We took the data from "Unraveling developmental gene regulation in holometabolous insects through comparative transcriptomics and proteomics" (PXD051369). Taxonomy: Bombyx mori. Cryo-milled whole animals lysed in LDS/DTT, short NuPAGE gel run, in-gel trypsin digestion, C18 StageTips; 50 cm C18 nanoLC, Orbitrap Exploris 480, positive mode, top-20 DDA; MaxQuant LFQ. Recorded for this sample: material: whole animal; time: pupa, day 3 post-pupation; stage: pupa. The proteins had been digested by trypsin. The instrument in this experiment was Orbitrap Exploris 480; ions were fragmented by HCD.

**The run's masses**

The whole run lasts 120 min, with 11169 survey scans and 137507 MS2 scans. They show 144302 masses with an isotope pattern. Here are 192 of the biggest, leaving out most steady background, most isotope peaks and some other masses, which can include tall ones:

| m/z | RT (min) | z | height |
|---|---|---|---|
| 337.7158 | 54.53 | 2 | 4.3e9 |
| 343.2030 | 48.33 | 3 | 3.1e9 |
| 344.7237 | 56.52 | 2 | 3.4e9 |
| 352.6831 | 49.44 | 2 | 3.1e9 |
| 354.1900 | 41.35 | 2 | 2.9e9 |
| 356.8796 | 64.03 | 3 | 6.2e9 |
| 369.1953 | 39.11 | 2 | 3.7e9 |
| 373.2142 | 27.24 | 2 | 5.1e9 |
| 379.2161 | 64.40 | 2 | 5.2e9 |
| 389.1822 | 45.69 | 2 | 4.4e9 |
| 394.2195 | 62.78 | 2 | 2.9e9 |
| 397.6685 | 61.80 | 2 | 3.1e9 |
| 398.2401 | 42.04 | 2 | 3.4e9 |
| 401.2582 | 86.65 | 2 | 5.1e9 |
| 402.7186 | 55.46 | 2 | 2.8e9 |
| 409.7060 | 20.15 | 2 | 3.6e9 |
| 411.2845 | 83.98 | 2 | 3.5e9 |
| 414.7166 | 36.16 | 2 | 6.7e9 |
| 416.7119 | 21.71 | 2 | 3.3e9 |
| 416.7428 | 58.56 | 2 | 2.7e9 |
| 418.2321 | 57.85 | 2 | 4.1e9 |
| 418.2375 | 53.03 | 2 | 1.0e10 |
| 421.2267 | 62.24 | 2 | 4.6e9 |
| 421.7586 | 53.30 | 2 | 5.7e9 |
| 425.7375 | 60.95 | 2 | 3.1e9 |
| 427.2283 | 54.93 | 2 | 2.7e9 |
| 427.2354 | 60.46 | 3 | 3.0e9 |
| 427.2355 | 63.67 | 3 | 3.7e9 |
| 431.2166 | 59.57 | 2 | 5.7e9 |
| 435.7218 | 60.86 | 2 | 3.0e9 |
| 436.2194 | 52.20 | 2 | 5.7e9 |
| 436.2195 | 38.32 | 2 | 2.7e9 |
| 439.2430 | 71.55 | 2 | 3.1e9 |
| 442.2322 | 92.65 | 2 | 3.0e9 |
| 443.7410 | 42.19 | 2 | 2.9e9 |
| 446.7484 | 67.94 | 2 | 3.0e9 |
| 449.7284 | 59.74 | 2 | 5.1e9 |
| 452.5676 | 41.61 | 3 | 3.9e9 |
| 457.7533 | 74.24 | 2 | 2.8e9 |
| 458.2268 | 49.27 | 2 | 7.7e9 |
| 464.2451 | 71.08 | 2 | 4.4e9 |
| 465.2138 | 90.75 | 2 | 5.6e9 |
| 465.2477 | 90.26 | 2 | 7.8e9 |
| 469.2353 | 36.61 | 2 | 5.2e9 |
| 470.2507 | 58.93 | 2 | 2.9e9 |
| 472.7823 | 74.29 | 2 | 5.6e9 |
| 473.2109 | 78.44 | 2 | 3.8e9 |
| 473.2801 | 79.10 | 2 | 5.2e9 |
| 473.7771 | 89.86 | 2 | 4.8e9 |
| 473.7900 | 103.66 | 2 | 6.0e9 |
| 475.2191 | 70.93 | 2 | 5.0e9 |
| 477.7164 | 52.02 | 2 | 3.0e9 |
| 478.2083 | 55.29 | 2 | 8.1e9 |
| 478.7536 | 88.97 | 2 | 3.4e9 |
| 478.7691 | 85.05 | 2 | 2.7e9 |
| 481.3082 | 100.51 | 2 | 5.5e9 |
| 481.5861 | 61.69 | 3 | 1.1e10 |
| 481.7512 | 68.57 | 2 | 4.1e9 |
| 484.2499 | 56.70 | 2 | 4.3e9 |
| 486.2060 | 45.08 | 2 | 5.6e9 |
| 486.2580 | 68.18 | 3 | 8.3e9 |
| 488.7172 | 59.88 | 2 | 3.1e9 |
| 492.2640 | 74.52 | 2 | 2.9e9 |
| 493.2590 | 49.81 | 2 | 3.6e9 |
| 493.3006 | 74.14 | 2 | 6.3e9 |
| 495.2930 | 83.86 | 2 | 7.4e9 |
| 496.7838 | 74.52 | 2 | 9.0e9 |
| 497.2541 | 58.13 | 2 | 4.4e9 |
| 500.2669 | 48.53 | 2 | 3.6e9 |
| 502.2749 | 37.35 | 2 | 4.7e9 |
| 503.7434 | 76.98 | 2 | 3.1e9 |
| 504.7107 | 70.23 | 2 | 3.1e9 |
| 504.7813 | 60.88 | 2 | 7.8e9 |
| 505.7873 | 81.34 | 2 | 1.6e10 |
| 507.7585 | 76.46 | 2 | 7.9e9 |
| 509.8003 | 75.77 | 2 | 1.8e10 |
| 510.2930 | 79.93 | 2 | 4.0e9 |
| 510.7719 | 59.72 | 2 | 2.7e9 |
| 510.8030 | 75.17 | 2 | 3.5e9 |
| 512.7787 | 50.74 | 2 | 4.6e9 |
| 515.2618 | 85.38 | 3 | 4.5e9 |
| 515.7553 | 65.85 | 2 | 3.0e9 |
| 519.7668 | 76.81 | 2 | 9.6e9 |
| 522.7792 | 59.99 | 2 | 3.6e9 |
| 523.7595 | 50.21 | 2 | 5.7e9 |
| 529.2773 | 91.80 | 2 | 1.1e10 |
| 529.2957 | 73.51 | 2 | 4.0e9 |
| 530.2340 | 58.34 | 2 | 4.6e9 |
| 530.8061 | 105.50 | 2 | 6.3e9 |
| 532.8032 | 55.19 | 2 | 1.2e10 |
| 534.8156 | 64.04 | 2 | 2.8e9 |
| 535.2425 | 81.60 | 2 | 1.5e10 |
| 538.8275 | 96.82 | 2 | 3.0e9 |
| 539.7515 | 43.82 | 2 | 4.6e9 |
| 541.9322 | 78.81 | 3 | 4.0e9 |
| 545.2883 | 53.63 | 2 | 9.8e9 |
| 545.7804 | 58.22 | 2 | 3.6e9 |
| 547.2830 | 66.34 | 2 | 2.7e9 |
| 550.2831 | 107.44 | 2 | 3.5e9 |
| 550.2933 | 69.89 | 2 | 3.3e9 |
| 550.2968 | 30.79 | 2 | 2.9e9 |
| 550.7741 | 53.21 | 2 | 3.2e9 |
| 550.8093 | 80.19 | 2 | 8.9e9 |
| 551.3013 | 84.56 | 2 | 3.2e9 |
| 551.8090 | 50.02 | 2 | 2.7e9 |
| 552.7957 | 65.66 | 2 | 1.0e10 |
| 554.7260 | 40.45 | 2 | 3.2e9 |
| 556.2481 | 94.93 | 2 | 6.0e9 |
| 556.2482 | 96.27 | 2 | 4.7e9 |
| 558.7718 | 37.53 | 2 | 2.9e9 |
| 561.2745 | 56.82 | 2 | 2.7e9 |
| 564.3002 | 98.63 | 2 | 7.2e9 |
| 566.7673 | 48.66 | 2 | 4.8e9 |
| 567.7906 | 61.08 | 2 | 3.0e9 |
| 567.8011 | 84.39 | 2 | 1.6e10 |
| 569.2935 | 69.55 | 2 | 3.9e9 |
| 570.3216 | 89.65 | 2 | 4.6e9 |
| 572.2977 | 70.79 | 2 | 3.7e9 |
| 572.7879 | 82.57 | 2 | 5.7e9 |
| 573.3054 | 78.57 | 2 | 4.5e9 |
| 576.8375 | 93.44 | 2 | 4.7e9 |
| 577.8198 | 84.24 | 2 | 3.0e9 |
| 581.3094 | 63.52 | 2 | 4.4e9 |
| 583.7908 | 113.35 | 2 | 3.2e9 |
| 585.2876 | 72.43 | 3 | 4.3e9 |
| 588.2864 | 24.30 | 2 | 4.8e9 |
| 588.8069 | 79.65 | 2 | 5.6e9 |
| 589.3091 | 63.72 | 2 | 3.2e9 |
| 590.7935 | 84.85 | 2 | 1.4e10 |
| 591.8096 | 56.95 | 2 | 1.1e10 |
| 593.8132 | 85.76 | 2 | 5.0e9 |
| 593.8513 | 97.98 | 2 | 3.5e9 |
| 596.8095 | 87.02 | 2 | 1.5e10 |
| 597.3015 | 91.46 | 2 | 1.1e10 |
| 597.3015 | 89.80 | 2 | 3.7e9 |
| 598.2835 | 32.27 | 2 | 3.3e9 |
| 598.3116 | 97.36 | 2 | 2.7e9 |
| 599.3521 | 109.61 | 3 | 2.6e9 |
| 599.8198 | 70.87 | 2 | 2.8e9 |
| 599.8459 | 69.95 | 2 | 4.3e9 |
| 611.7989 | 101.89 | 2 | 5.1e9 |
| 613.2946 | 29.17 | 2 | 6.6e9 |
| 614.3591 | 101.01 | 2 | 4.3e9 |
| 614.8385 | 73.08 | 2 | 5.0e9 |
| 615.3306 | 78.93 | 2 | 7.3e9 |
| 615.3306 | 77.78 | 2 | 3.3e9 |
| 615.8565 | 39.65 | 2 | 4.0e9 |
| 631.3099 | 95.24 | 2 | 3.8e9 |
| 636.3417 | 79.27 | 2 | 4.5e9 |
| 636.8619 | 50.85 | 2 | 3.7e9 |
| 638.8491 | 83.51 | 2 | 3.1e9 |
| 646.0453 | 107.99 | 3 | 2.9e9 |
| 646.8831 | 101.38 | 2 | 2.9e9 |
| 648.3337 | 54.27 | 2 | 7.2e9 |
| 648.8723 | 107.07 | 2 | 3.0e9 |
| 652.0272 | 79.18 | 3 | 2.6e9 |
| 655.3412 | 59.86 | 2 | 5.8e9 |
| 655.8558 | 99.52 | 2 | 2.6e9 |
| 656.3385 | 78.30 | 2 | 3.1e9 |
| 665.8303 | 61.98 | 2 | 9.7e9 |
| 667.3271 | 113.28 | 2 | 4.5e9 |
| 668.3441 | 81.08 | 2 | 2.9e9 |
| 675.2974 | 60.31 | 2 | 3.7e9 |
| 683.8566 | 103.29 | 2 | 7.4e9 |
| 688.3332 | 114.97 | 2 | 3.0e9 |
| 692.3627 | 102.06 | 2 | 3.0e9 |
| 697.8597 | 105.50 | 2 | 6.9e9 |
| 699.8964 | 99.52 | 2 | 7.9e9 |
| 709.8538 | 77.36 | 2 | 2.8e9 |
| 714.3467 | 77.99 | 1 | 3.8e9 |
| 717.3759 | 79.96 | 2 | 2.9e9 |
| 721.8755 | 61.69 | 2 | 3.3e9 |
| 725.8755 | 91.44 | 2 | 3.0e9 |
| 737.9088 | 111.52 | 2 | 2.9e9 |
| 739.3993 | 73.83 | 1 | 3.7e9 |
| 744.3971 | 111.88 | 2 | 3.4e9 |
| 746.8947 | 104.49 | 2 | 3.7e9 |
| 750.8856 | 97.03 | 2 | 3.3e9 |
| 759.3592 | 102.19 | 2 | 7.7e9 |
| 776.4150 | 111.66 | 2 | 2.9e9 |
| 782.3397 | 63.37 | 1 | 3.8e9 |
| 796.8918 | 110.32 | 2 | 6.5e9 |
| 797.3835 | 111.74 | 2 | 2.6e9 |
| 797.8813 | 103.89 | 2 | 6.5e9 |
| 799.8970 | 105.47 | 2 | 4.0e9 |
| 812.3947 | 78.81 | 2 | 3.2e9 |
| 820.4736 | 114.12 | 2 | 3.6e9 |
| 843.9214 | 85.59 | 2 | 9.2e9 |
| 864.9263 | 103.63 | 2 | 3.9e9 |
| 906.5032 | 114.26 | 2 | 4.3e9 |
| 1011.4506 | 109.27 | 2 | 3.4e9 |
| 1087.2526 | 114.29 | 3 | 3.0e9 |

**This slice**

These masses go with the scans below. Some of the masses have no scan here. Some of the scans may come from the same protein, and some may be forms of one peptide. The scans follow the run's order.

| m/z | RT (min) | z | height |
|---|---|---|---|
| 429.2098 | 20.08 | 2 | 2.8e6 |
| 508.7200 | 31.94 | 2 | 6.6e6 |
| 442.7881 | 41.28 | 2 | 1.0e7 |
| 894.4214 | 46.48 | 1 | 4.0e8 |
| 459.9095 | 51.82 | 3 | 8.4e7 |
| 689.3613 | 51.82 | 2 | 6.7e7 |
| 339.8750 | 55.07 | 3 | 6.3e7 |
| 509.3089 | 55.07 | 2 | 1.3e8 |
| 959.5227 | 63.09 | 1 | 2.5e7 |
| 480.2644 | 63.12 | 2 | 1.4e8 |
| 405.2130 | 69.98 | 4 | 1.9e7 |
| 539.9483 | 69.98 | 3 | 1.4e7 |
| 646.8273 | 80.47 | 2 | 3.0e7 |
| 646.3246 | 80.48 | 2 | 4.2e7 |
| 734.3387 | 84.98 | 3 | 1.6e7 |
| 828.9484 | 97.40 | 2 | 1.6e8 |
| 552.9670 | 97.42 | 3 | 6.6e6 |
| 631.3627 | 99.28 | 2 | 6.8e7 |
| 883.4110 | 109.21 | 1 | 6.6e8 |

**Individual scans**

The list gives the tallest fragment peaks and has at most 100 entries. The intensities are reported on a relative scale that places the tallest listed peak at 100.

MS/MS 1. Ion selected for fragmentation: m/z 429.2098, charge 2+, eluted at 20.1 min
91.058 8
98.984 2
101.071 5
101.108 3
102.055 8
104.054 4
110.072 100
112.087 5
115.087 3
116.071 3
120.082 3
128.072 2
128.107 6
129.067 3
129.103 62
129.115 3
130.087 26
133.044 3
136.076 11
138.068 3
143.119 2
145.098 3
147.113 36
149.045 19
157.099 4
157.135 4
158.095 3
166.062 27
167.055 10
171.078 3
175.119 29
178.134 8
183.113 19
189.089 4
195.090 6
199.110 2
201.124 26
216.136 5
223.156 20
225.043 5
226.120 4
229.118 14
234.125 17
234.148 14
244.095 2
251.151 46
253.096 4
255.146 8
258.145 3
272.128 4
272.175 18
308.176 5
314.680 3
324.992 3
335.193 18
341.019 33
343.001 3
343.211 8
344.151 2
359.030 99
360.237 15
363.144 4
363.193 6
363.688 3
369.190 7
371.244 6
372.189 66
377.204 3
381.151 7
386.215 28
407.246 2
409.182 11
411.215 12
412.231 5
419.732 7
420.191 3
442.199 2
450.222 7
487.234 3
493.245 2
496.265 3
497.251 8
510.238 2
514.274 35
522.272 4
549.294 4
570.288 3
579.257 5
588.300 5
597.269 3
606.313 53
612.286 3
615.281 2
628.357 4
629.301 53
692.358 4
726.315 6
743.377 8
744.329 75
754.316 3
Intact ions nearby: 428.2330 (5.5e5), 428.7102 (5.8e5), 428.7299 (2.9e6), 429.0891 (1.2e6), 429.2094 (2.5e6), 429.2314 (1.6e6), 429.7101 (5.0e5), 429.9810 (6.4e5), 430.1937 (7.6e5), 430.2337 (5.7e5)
Candidate sequences:
- LDDQNPR - 0.99
Identified fragments: 175.12 is y1, 272.18 is y2, 386.22 is y3, 514.27 is y4, 629.30 is y5, 744.33 is y6, 229.12 is b2, 158.10 is y1-NH3, 255.15 is y2-NH3, 369.19 is y3-NH3, 496.27 is y4-H2O, 497.25 is y4-NH3, 726.32 is y6-H2O, 201.12 is a2, 101.07 is imm. Q, 112.09 is imm. R-NH3, 129.12 is imm. R

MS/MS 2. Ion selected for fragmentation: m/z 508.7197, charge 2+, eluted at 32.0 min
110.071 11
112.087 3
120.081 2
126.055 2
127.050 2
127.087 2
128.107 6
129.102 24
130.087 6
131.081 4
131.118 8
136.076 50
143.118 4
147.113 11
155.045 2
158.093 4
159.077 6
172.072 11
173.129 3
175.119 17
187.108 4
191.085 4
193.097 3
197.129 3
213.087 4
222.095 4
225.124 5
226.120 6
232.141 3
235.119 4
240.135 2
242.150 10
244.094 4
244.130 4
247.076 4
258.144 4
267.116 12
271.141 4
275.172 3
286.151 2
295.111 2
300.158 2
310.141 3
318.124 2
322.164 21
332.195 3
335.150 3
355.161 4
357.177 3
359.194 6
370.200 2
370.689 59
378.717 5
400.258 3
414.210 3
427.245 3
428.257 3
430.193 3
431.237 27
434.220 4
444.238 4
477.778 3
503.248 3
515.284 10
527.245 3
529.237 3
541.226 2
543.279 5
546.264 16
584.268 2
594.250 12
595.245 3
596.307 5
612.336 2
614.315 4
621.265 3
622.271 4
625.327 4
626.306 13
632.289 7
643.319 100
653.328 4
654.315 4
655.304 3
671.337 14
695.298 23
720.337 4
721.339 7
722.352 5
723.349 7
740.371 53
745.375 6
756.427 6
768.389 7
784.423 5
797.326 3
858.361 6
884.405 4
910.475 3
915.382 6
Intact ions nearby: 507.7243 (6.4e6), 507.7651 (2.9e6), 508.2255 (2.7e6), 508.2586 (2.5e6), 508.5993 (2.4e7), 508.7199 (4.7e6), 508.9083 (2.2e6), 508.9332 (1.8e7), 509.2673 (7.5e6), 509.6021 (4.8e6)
Candidate sequences:
- TGYTC[Carbamidomethyl]VC[Carbamidomethyl]R - 0.99
Identified fragments: 175.12 is y1, 335.15 is y2, 434.22 is y3, 594.25 is y4, 695.30 is y5, 858.36 is y6, 915.38 is y7, 159.08 is b2, 158.09 is y1-NH3, 318.12 is y2-NH3, 131.08 is a2, 112.09 is imm. R-NH3, 136.08 is imm. Y

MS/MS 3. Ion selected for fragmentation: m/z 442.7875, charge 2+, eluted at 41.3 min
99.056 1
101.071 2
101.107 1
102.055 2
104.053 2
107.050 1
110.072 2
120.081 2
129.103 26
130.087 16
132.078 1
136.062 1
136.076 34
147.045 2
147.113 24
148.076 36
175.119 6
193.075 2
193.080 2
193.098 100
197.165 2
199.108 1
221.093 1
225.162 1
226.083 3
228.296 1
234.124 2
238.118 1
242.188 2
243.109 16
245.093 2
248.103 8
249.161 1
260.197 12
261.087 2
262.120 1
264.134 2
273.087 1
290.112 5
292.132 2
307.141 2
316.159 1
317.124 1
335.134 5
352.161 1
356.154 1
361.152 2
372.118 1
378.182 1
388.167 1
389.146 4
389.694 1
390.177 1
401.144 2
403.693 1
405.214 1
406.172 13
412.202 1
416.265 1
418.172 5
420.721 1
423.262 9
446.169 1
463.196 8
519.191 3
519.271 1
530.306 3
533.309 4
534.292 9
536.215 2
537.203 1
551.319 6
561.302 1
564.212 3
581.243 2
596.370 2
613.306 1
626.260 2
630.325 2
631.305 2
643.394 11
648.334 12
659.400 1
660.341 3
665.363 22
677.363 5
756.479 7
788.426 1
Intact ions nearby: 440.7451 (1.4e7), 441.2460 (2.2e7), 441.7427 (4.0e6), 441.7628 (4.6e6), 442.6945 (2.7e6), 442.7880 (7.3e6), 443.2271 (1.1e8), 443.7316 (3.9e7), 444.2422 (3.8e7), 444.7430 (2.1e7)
Candidate sequences:
- KLINLQR - 0.80
- other - 0.20
Identified fragments: 175.12 is y1, 416.27 is y3, 530.31 is y4, 643.39 is y5, 756.48 is y6, 242.19 is b2, 225.16 is b2-NH3, 101.11 is a1, 101.07 is imm. Q

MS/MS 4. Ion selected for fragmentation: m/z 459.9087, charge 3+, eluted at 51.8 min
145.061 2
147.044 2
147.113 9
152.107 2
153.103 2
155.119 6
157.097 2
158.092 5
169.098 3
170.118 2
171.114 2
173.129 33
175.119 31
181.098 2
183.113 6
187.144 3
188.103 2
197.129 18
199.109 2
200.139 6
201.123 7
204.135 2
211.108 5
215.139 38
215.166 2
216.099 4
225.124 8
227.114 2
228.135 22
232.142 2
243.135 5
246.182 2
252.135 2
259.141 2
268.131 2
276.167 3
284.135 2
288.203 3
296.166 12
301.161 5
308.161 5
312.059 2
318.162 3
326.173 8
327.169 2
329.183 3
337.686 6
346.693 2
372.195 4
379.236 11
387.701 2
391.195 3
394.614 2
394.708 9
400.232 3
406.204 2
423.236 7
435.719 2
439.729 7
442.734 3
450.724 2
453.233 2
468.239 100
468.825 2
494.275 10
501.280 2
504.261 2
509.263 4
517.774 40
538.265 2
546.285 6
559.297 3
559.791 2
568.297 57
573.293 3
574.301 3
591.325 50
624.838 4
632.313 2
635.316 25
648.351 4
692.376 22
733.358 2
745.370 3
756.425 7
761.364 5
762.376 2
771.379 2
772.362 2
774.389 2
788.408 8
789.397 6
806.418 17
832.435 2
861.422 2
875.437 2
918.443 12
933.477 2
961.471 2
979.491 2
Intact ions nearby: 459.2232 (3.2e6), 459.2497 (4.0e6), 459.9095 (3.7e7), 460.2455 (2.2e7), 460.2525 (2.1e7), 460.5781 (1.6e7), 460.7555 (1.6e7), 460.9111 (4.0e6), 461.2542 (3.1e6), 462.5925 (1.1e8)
Candidate sequences:
- ELTVGSRPFSER - 0.99
Identified fragments: 175.12 is y1, 391.20 is y3, 538.27 is y4, 635.32 is y5, 318.16 is y5^2, 439.73 is y7^2, 468.24 is y8^2, 517.77 is y9^2, 568.30 is y10^2, 624.84 is y11^2, 243.14 is b2, 158.09 is y1-NH3, 774.39 is y6-NH3, 387.70 is y6-NH3^2, 861.42 is y7-NH3, 918.44 is y8-NH3, 509.26 is y9-NH3^2, 559.30 is y10-H2O^2, 225.12 is b2-H2O, 326.17 is b3-H2O, 215.14 is a2, 145.06 is GS internal, 157.10 is VG internal, 173.13 is TV-CO internal, 183.11 is TV-H2O internal, 201.12 is TV internal, 301.16 is GSR internal, 400.23 is VGSR internal

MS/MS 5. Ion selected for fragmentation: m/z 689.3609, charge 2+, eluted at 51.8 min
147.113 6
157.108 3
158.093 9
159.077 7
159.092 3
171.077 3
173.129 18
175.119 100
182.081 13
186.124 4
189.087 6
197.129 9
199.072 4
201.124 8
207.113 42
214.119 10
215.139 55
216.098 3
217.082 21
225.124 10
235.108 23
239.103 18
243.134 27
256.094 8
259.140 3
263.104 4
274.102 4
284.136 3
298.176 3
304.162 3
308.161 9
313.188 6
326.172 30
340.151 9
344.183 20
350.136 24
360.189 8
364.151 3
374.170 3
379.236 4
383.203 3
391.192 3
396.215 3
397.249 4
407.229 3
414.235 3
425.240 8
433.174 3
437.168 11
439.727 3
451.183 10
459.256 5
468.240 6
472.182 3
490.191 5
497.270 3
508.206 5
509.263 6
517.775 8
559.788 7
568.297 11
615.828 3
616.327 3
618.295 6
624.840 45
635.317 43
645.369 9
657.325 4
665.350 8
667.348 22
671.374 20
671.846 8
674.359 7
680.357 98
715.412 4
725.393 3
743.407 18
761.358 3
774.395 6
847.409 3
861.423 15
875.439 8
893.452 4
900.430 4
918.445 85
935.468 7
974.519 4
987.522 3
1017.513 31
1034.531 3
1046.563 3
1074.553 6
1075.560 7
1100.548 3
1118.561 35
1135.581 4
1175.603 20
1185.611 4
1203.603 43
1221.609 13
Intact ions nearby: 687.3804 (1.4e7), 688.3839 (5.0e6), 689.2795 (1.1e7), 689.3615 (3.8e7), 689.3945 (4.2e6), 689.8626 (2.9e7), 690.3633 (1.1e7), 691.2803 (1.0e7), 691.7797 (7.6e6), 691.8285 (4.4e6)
The same neutral mass as scan 4, at another charge and at about the same time. Shared peaks include scan 4's y1, y3, y5, y7^2, y8^2, y9^2, y10^2 and y11^2.
Candidate sequences:
- ELTVGSRPFSER - 0.99
Identified fragments: 175.12 is y1, 304.16 is y2, 391.19 is y3, 635.32 is y5, 396.22 is y6^2, 439.73 is y7^2, 935.47 is y8, 468.24 is y8^2, 1034.53 is y9, 517.78 is y9^2, 1135.58 is y10, 568.30 is y10^2, 624.84 is y11^2, 243.13 is b2, 344.18 is b3, 743.41 is b7, 987.52 is b9, 1074.55 is b10, 1203.60 is b11, 157.11 is y1-H2O, 158.09 is y1-NH3, 374.17 is y3-NH3, 618.30 is y5-NH3, 774.40 is y6-NH3, 861.42 is y7-NH3, 918.45 is y8-NH3, 1017.51 is y9-NH3, 509.26 is y9-NH3^2, 1118.56 is y10-NH3, 559.79 is y10-NH3^2, 615.83 is y11-H2O^2, 616.33 is y11-NH3^2, 225.12 is b2-H2O, 326.17 is b3-H2O, 425.24 is b4-H2O, 725.39 is b7-H2O, 215.14 is a2, 715.41 is a7, 1046.56 is a10, 1175.60 is a11, 680.36 is parent-H2O^2, 173.13 is TV-CO internal, 189.09 is SE-CO internal, 199.07 is SE-H2O internal, 201.12 is TV internal, 207.11 is FS-CO internal, 217.08 is SE internal, 235.11 is FS internal, 364.15 is FSE internal, 1075.56 is b10 iso1

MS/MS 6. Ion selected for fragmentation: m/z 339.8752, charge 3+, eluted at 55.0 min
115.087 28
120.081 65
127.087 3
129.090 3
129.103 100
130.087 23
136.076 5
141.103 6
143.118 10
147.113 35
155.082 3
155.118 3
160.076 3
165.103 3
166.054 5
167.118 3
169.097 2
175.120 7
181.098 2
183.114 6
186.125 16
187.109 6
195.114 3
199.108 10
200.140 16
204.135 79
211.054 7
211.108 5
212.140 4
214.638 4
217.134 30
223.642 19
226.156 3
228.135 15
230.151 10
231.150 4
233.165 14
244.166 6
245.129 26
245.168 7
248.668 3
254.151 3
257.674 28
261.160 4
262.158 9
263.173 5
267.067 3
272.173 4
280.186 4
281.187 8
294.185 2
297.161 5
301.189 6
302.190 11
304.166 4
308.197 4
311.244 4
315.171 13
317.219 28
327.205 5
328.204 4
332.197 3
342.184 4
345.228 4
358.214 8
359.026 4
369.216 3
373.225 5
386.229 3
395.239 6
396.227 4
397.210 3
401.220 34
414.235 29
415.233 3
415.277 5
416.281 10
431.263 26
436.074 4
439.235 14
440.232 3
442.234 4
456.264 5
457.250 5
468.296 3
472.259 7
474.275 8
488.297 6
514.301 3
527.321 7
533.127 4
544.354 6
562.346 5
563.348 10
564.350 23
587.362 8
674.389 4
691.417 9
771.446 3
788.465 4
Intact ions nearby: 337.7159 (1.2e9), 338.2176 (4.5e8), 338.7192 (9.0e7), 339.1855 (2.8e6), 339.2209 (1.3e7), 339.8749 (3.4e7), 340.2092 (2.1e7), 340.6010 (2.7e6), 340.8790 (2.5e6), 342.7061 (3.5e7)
Candidate sequences:
- TKPFLNLGK - 0.99
Identified fragments: 147.11 is y1, 204.14 is y2, 317.22 is y3, 431.26 is y4, 544.35 is y5, 691.42 is y6, 788.47 is y7, 230.15 is b2, 327.21 is b3, 474.28 is b4, 587.36 is b5, 294.19 is b5^2, 129.10 is y1-H2O, 130.09 is y1-NH3, 186.13 is y2-H2O, 187.11 is y2-NH3, 414.24 is y4-NH3, 527.32 is y5-NH3, 674.39 is y6-NH3, 771.45 is y7-NH3, 386.23 is y7-NH3^2, 212.14 is b2-H2O, 456.26 is b4-H2O, 457.25 is b4-NH3, 358.21 is PFL internal, 373.23 is KPF internal, 472.26 is PFLN internal, 120.08 is imm. F

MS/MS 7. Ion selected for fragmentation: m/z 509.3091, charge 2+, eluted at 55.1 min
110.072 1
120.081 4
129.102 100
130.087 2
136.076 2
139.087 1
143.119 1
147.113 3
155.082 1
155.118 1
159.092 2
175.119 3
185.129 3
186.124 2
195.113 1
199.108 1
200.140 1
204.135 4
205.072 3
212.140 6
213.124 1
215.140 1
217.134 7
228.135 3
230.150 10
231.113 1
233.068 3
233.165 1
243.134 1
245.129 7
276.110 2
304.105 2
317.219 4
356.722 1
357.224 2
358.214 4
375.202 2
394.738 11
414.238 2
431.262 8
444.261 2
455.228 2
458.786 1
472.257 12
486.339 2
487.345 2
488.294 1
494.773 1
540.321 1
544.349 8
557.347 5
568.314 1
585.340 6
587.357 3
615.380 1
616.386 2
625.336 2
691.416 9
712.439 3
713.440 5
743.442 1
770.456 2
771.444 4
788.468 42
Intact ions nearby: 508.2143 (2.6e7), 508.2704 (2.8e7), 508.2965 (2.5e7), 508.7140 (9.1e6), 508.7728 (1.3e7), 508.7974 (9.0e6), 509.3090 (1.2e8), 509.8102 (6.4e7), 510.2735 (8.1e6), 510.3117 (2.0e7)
Same neutral mass as scan 6, at another charge and at about the same time. Recurring here: that scan's b5, y1, y2, y3, y4, y5, y6 and y7.
Candidate sequences:
- TKPFLNLGK - 0.99
Identified fragments: 147.11 is y1, 204.14 is y2, 317.22 is y3, 431.26 is y4, 544.35 is y5, 691.42 is y6, 788.47 is y7, 394.74 is y7^2, 458.79 is y8^2, 230.15 is b2, 587.36 is b5, 129.10 is y1-H2O, 130.09 is y1-NH3, 186.12 is y2-H2O, 414.24 is y4-NH3, 771.44 is y7-NH3, 212.14 is b2-H2O, 213.12 is b2-NH3, 358.21 is PFL internal, 375.20 is FLN internal, 472.26 is PFLN internal, 585.34 is PFLNL internal, 120.08 is imm. F

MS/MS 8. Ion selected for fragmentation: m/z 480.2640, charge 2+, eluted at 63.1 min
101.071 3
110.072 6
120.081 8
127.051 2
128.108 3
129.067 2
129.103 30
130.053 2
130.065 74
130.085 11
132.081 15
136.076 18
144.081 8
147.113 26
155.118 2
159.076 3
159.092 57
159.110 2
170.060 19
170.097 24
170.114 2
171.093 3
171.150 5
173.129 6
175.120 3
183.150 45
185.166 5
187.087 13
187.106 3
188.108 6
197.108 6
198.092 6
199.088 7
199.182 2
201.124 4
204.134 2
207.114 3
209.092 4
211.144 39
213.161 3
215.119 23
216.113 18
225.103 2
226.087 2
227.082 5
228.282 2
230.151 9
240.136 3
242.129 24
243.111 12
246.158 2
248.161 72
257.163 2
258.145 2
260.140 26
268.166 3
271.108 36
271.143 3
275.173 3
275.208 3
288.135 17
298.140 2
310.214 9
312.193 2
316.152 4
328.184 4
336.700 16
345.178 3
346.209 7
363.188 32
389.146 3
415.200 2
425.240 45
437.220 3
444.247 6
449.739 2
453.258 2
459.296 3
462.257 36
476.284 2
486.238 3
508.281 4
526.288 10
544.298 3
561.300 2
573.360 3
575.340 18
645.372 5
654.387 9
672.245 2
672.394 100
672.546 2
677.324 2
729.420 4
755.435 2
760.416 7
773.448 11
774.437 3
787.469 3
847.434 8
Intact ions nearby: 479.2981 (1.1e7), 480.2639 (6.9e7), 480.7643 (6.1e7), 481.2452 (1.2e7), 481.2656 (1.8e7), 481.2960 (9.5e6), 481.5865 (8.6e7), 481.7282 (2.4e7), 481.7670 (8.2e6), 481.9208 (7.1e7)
Candidate sequences:
- WTPIVDTK - 0.99
Identified fragments: 147.11 is y1, 248.16 is y2, 363.19 is y3, 462.26 is y4, 575.34 is y5, 672.39 is y6, 336.70 is y6^2, 773.45 is y7, 288.14 is b2, 129.10 is y1-H2O, 130.09 is y1-NH3, 230.15 is y2-H2O, 345.18 is y3-H2O, 444.25 is y4-H2O, 654.39 is y6-H2O, 328.18 is y6-NH3^2, 755.44 is y7-H2O, 260.14 is a2, 298.14 is VDT-H2O internal, 310.21 is PIV internal, 312.19 is TPI internal, 316.15 is VDT internal, 425.24 is PIVD internal, 526.29 is PIVDT internal, 159.09 is imm. W

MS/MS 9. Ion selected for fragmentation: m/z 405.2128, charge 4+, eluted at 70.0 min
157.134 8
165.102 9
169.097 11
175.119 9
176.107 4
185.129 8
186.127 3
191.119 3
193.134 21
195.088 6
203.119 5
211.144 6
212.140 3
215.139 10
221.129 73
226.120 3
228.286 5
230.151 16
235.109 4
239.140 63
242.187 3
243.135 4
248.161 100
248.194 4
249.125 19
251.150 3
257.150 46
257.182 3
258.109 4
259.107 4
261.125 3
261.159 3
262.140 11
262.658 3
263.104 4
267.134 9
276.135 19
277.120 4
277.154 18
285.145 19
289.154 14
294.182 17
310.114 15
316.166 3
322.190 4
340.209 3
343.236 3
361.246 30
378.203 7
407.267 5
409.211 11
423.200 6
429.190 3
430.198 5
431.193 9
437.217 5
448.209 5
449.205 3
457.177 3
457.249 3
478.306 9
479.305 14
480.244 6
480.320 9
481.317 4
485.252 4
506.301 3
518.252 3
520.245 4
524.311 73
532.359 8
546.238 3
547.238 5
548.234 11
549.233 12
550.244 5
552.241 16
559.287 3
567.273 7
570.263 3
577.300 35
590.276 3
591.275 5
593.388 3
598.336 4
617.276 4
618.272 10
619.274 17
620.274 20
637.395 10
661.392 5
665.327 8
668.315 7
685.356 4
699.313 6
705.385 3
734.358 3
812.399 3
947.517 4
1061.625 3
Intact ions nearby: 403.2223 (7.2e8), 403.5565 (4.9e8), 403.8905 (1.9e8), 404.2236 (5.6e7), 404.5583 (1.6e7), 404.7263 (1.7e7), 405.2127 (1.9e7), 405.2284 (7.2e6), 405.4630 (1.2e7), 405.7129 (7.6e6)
Candidate sequences:
- TFDGHLELKPAFDK - 0.99
Identified fragments: 262.14 is y2, 409.21 is y3, 480.24 is y4, 577.30 is y5, 289.15 is y5^2, 705.39 is y6, 947.52 is y8, 685.36 is y12^2, 457.25 is y12^3, 249.13 is b2, 559.29 is y5-H2O, 221.13 is a2

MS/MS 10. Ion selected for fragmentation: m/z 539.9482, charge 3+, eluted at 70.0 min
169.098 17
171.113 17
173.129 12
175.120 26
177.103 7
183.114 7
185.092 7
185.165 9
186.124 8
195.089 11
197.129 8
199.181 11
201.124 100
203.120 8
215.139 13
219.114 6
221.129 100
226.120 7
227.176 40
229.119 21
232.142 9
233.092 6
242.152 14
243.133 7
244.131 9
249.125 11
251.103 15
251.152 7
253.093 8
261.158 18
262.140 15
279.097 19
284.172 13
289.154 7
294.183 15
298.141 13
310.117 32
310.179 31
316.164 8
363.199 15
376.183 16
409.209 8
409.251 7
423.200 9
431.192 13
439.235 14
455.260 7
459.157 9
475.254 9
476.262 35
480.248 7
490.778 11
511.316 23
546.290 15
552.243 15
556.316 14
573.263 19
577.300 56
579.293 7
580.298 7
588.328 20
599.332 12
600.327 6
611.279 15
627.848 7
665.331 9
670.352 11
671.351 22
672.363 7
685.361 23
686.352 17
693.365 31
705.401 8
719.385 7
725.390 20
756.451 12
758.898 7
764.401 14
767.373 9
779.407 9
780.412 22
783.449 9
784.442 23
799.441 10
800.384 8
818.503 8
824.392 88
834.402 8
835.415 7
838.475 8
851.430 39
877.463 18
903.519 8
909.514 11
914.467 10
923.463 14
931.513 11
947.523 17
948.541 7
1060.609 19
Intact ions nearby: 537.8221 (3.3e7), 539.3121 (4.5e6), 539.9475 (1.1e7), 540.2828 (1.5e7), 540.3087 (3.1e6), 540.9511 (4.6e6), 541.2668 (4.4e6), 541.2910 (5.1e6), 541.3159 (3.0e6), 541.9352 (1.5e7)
Same neutral mass as scan 9, at another charge and at about the same time. The peaks in common include that scan's y2, y3, y4, y5, y5^2, y6, y8 and y12^2.
Candidate sequences:
- TFDGHLELKPAFDK - 0.99
Identified fragments: 262.14 is y2, 409.21 is y3, 480.25 is y4, 577.30 is y5, 289.15 is y5^2, 705.40 is y6, 947.52 is y8, 1060.61 is y9, 599.33 is y10^2, 627.85 is y11^2, 685.36 is y12^2, 758.90 is y13^2, 249.13 is b2, 244.13 is y2-H2O, 221.13 is a2

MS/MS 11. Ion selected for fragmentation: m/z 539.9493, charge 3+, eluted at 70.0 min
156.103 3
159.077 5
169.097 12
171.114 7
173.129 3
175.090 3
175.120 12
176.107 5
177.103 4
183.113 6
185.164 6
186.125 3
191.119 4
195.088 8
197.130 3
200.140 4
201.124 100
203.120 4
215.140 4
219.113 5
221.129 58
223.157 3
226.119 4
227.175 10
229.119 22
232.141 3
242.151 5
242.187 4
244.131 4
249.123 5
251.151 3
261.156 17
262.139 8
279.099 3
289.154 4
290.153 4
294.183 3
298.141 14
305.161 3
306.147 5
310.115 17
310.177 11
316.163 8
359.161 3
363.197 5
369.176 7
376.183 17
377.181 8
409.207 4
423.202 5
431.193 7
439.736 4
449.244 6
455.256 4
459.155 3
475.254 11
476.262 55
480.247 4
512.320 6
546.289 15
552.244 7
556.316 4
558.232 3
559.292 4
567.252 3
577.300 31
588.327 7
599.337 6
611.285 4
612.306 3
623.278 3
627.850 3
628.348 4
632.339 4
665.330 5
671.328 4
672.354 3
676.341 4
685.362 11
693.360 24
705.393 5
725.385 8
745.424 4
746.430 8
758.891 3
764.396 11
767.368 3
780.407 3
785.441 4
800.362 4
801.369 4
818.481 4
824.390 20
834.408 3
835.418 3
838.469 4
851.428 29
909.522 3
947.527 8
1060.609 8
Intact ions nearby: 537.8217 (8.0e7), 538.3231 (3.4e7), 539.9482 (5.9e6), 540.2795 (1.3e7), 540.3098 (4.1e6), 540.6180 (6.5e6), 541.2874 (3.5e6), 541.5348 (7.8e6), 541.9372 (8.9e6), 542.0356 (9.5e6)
Same precursor as scan 10 and at about the same time. The peaks in common include that scan's y5^2, y6, y8, y9, y10^2, y11^2, y12^2 and y13^2.
Candidate sequences:
- TFDGHLELKPAFDK - 0.99
Identified fragments: 262.14 is y2, 409.21 is y3, 480.25 is y4, 577.30 is y5, 289.15 is y5^2, 705.39 is y6, 818.48 is y7, 947.53 is y8, 1060.61 is y9, 599.34 is y10^2, 627.85 is y11^2, 685.36 is y12^2, 758.89 is y13^2, 249.12 is b2, 558.23 is b5, 800.36 is b7, 244.13 is y2-H2O, 559.29 is y5-H2O, 221.13 is a2, 310.12 is DGH internal, 423.20 is DGHL internal, 431.19 is PAFD internal, 628.35 is y11^2 iso1, 801.37 is b7 iso1

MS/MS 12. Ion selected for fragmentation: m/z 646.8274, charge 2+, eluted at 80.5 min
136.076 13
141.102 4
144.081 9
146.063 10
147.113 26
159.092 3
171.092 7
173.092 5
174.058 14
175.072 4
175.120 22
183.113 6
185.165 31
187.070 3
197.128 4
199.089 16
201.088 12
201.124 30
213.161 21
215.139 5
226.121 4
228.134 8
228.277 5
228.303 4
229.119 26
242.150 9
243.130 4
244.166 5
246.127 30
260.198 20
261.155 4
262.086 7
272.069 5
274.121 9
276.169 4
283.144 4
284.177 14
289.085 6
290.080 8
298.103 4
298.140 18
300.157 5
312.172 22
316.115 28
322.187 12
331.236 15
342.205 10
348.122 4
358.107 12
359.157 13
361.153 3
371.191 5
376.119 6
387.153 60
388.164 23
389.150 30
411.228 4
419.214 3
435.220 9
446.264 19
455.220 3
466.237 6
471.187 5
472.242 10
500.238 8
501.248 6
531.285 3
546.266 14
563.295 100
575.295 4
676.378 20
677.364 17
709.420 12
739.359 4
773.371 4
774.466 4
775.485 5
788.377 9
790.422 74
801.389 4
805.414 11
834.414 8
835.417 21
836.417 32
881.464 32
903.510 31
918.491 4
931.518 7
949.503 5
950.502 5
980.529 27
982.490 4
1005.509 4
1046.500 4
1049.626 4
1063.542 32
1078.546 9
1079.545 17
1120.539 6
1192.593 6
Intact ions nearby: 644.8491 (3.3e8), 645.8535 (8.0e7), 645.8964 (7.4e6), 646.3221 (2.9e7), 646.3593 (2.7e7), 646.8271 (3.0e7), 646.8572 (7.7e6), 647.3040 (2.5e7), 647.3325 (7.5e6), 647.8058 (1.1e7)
Candidate sequences:
- VEC[Carbamidomethyl]INLPGSFR as its M+1 isotope - 0.99
Identified fragments: 175.12 is y1, 322.19 is y2, 466.24 is y4, 563.30 is y5, 676.38 is y6, 790.42 is y7, 903.51 is y8, 1063.54 is y9, 1192.59 is y10, 229.12 is b2, 389.15 is b3, 546.27 is y5-NH3, 1046.50 is y9-NH3, 201.12 is a2, 361.15 is a3, 388.16 is C[Carbamidomethyl]IN internal, 501.25 is C[Carbamidomethyl]INL internal

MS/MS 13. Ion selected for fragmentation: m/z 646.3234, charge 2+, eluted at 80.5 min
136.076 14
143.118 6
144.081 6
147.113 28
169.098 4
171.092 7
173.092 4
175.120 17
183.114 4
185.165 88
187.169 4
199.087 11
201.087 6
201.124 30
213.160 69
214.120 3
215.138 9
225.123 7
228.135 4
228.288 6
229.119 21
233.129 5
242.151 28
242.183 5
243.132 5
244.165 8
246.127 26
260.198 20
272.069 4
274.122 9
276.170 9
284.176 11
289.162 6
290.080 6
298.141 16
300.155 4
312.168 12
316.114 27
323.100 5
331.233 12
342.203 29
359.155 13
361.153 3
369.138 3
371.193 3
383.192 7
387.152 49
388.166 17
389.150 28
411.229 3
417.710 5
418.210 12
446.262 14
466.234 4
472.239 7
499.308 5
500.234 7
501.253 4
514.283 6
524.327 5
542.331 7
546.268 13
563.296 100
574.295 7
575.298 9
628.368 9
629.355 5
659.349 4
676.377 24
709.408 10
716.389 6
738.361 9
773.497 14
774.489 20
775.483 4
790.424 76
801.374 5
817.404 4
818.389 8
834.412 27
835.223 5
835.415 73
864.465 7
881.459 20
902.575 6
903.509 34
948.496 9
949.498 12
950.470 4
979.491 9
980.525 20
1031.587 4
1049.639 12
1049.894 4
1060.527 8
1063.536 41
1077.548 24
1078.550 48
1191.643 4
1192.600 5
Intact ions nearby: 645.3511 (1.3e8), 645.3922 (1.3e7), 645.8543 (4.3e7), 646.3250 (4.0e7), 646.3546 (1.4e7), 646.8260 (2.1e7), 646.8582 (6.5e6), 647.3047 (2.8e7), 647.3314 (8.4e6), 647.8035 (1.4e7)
Candidate sequences:
- VEC[Carbamidomethyl]INLPGSFR - 0.90
Identified fragments: 175.12 is y1, 563.30 is y5, 676.38 is y6, 790.42 is y7, 903.51 is y8, 1063.54 is y9, 229.12 is b2, 389.15 is b3, 546.27 is y5-NH3, 659.35 is y6-NH3, 201.12 is a2, 361.15 is a3, 388.17 is C[Carbamidomethyl]IN internal, 501.25 is C[Carbamidomethyl]INL internal

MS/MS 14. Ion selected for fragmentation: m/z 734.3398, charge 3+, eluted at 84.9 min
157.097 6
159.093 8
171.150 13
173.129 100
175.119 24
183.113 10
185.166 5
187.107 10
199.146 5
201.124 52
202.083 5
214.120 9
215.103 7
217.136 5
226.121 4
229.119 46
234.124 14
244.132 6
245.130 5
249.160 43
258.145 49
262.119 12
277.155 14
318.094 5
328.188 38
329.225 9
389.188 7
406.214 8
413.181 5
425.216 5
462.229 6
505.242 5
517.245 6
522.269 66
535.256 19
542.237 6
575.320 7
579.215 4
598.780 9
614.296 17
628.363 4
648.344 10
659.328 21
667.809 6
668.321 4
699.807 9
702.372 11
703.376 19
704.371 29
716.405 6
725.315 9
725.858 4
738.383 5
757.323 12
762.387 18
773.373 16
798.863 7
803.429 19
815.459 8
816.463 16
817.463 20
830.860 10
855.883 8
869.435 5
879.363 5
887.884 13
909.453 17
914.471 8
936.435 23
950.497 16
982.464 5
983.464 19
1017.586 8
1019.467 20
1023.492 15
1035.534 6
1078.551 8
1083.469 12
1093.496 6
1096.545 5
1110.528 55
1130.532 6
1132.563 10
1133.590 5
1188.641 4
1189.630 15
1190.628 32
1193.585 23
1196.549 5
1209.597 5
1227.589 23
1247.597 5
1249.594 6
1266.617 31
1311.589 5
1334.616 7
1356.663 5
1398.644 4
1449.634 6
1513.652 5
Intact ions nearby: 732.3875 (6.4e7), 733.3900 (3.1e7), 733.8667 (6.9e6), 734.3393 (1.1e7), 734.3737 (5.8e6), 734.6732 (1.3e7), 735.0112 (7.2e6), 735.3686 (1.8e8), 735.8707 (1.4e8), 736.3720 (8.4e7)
Candidate sequences:
- LDVVNFDSDIM[Oxidation]YNHPSYR - 0.99
Identified fragments: 175.12 is y1, 425.22 is y3, 522.27 is y4, 659.33 is y5, 773.37 is y6, 936.44 is y7, 1083.47 is y8, 542.24 is y8^2, 1196.55 is y9, 598.78 is y9^2, 1311.59 is y10, 699.81 is y11^2, 1513.65 is y12, 757.32 is y12^2, 830.86 is y13^2, 887.88 is y14^2, 229.12 is b2, 328.19 is b3, 505.24 is y4-NH3, 1019.47 is y8-CH4SO, 1132.56 is y9-CH4SO, 1334.62 is y11-CH4SO, 667.81 is y11-CH4SO^2, 798.86 is y13-CH4SO^2, 855.88 is y14-CH4SO^2, 879.36 is y14-NH3^2, 201.12 is a2, 318.09 is DSD internal

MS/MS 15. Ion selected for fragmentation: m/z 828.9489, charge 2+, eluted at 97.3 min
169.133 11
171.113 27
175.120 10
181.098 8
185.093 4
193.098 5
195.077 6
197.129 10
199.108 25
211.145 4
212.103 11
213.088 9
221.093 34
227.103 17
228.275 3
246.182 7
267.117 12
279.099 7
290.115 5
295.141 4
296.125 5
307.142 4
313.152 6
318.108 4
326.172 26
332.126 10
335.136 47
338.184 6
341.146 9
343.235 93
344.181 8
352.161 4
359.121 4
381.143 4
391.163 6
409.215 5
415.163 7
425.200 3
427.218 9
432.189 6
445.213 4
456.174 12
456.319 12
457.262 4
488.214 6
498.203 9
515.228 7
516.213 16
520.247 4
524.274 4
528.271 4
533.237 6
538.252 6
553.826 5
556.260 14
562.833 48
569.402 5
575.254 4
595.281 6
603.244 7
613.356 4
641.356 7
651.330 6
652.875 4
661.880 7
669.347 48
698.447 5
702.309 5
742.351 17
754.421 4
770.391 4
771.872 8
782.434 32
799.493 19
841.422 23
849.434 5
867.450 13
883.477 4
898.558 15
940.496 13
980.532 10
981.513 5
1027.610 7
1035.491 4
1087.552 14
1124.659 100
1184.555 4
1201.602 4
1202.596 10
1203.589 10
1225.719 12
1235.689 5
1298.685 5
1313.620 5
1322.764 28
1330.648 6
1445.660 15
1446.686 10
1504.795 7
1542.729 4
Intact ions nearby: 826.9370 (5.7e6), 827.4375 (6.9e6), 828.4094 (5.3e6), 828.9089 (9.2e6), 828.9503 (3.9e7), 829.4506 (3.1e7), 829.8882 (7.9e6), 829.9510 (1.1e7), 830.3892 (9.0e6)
Candidate sequences:
- YGNPTPEVTELIPVK - 0.99
Identified fragments: 246.18 is y2, 343.24 is y3, 456.32 is y4, 569.40 is y5, 698.45 is y6, 799.49 is y7, 898.56 is y8, 1027.61 is y9, 1124.66 is y10, 562.83 is y10^2, 613.36 is y11^2, 1322.76 is y12, 661.88 is y12^2, 221.09 is b2, 335.14 is b3, 432.19 is b4, 533.24 is b5, 553.83 is y10-H2O^2, 652.88 is y12-H2O^2, 318.11 is b3-NH3, 415.16 is b4-NH3, 515.23 is b5-H2O, 516.21 is b5-NH3, 1184.56 is b11-NH3, 193.10 is a2, 307.14 is a3, 169.13 is PV-CO internal, 171.11 is PT-CO internal, 181.10 is PT-H2O internal, 197.13 is PV internal, 199.11 is PT internal, 212.10 is NP internal, 227.10 is PE internal, 295.14 is NPT-H2O internal, 313.15 is NPT internal, 326.17 is PEV internal, 344.18 is TEL internal, 427.22 is TPEV internal, 524.27 is PTPEV internal, 556.26 is PEVTE internal, 669.35 is PEVTEL internal
Probable co-eluting peptide: IPNQDFVVFQEYR (2+), giving 175.12 is y1, 211.15 is b2, 338.18 is y2, 595.28 is y4, 742.35 is y5, 841.42 is y6, 940.50 is y7, 1330.65 is y10

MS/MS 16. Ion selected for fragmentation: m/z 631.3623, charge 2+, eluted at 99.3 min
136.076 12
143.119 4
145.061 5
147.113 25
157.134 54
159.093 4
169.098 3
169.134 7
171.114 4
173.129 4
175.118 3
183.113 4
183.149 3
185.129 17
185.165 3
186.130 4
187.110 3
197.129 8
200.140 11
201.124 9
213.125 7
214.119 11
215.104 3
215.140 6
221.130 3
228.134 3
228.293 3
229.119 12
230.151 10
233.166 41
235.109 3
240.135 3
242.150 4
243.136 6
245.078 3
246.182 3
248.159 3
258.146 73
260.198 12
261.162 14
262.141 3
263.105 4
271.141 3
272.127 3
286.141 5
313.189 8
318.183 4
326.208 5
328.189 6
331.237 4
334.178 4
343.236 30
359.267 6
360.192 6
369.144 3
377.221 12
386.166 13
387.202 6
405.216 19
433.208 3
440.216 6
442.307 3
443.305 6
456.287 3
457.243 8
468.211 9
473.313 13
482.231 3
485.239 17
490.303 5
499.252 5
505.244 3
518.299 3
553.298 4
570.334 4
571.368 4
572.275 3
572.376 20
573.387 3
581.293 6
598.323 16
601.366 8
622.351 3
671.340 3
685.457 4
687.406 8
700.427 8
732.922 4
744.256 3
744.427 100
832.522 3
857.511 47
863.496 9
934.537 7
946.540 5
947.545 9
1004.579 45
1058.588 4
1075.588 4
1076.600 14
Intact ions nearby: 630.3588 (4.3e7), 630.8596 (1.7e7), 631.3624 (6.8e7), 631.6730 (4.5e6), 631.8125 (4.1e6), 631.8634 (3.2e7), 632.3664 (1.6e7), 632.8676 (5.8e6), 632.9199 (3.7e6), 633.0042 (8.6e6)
Candidate sequences:
- SGIFIGDVNVLK - 0.99
Identified fragments: 147.11 is y1, 260.20 is y2, 359.27 is y3, 473.31 is y4, 572.38 is y5, 687.41 is y6, 744.43 is y7, 857.51 is y8, 1004.58 is y9, 145.06 is b2, 258.15 is b3, 405.22 is b4, 518.30 is b5, 456.29 is y4-NH3, 240.14 is b3-H2O, 387.20 is b4-H2O, 230.15 is a3, 377.22 is a4, 490.30 is a5, 143.12 is GI-CO internal, 171.11 is GI internal, 187.11 is DV-CO internal, 214.12 is VN internal, 215.10 is DV internal, 233.17 is IF-CO internal, 261.16 is IF internal, 272.13 is GDV internal, 286.14 is IGD internal, 313.19 is VNV internal, 318.18 is GIF internal, 386.17 is GDVN internal, 433.21 is FIGD internal

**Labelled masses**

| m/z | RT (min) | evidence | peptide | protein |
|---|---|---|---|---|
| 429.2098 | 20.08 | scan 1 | LDDQNPR | Cubilin (A0A8R2R269) |
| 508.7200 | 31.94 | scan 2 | TGYTC[Carbamidomethyl]VC[Carbamidomethyl]R | Cubilin (A0A8R2R269) |
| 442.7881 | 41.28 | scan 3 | KLINLQR (uncertain) | Cubilin (A0A8R2R269), if the peptide is right |
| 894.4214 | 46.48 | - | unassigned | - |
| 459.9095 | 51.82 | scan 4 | ELTVGSRPFSER | Carboxylic ester hydrolase (B3GEF6) |
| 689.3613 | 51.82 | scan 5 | ELTVGSRPFSER | Carboxylic ester hydrolase (B3GEF6) |
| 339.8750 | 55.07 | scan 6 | TKPFLNLGK | Carboxylic ester hydrolase (B3GEF6) |
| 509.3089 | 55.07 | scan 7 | TKPFLNLGK | Carboxylic ester hydrolase (B3GEF6) |
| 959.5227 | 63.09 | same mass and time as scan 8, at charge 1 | WTPIVDTK | Carboxylic ester hydrolase (B3GEF6) |
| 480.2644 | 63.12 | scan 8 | WTPIVDTK | Carboxylic ester hydrolase (B3GEF6) |
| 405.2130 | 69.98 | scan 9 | TFDGHLELKPAFDK | Cubilin (A0A8R2R269) |
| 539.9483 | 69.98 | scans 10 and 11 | TFDGHLELKPAFDK | Cubilin (A0A8R2R269) |
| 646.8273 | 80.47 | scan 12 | VEC[Carbamidomethyl]INLPGSFR as its M+1 isotope | Cubilin (A0A8R2R269) |
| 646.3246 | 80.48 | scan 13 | VEC[Carbamidomethyl]INLPGSFR | Cubilin (A0A8R2R269) |
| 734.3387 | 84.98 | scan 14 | LDVVNFDSDIM[Oxidation]YNHPSYR | Carboxylic ester hydrolase (B3GEF6) |
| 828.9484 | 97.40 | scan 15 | YGNPTPEVTELIPVK | Carboxylic ester hydrolase (B3GEF6) |
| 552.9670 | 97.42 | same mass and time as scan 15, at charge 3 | YGNPTPEVTELIPVK | Carboxylic ester hydrolase (B3GEF6) |
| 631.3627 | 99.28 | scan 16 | SGIFIGDVNVLK | Cubilin (A0A8R2R269) |
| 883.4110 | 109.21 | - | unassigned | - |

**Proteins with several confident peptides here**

- Scans 1, 2, 9, 10, 11, 12, 13 and 16: 5 peptides of Cubilin (A0A8R2R269). These scans cover residues 32-45, 56-67, 288-298, 430-437 and 465-471 of its 3726 residues. Scan 3 may belong here too.
- Scans 4, 5, 6, 7, 8, 14 and 15: 5 peptides of Carboxylic ester hydrolase (100169705, B3GEF6). These scans cover residues 389-406 and 484-527 of its 550 residues.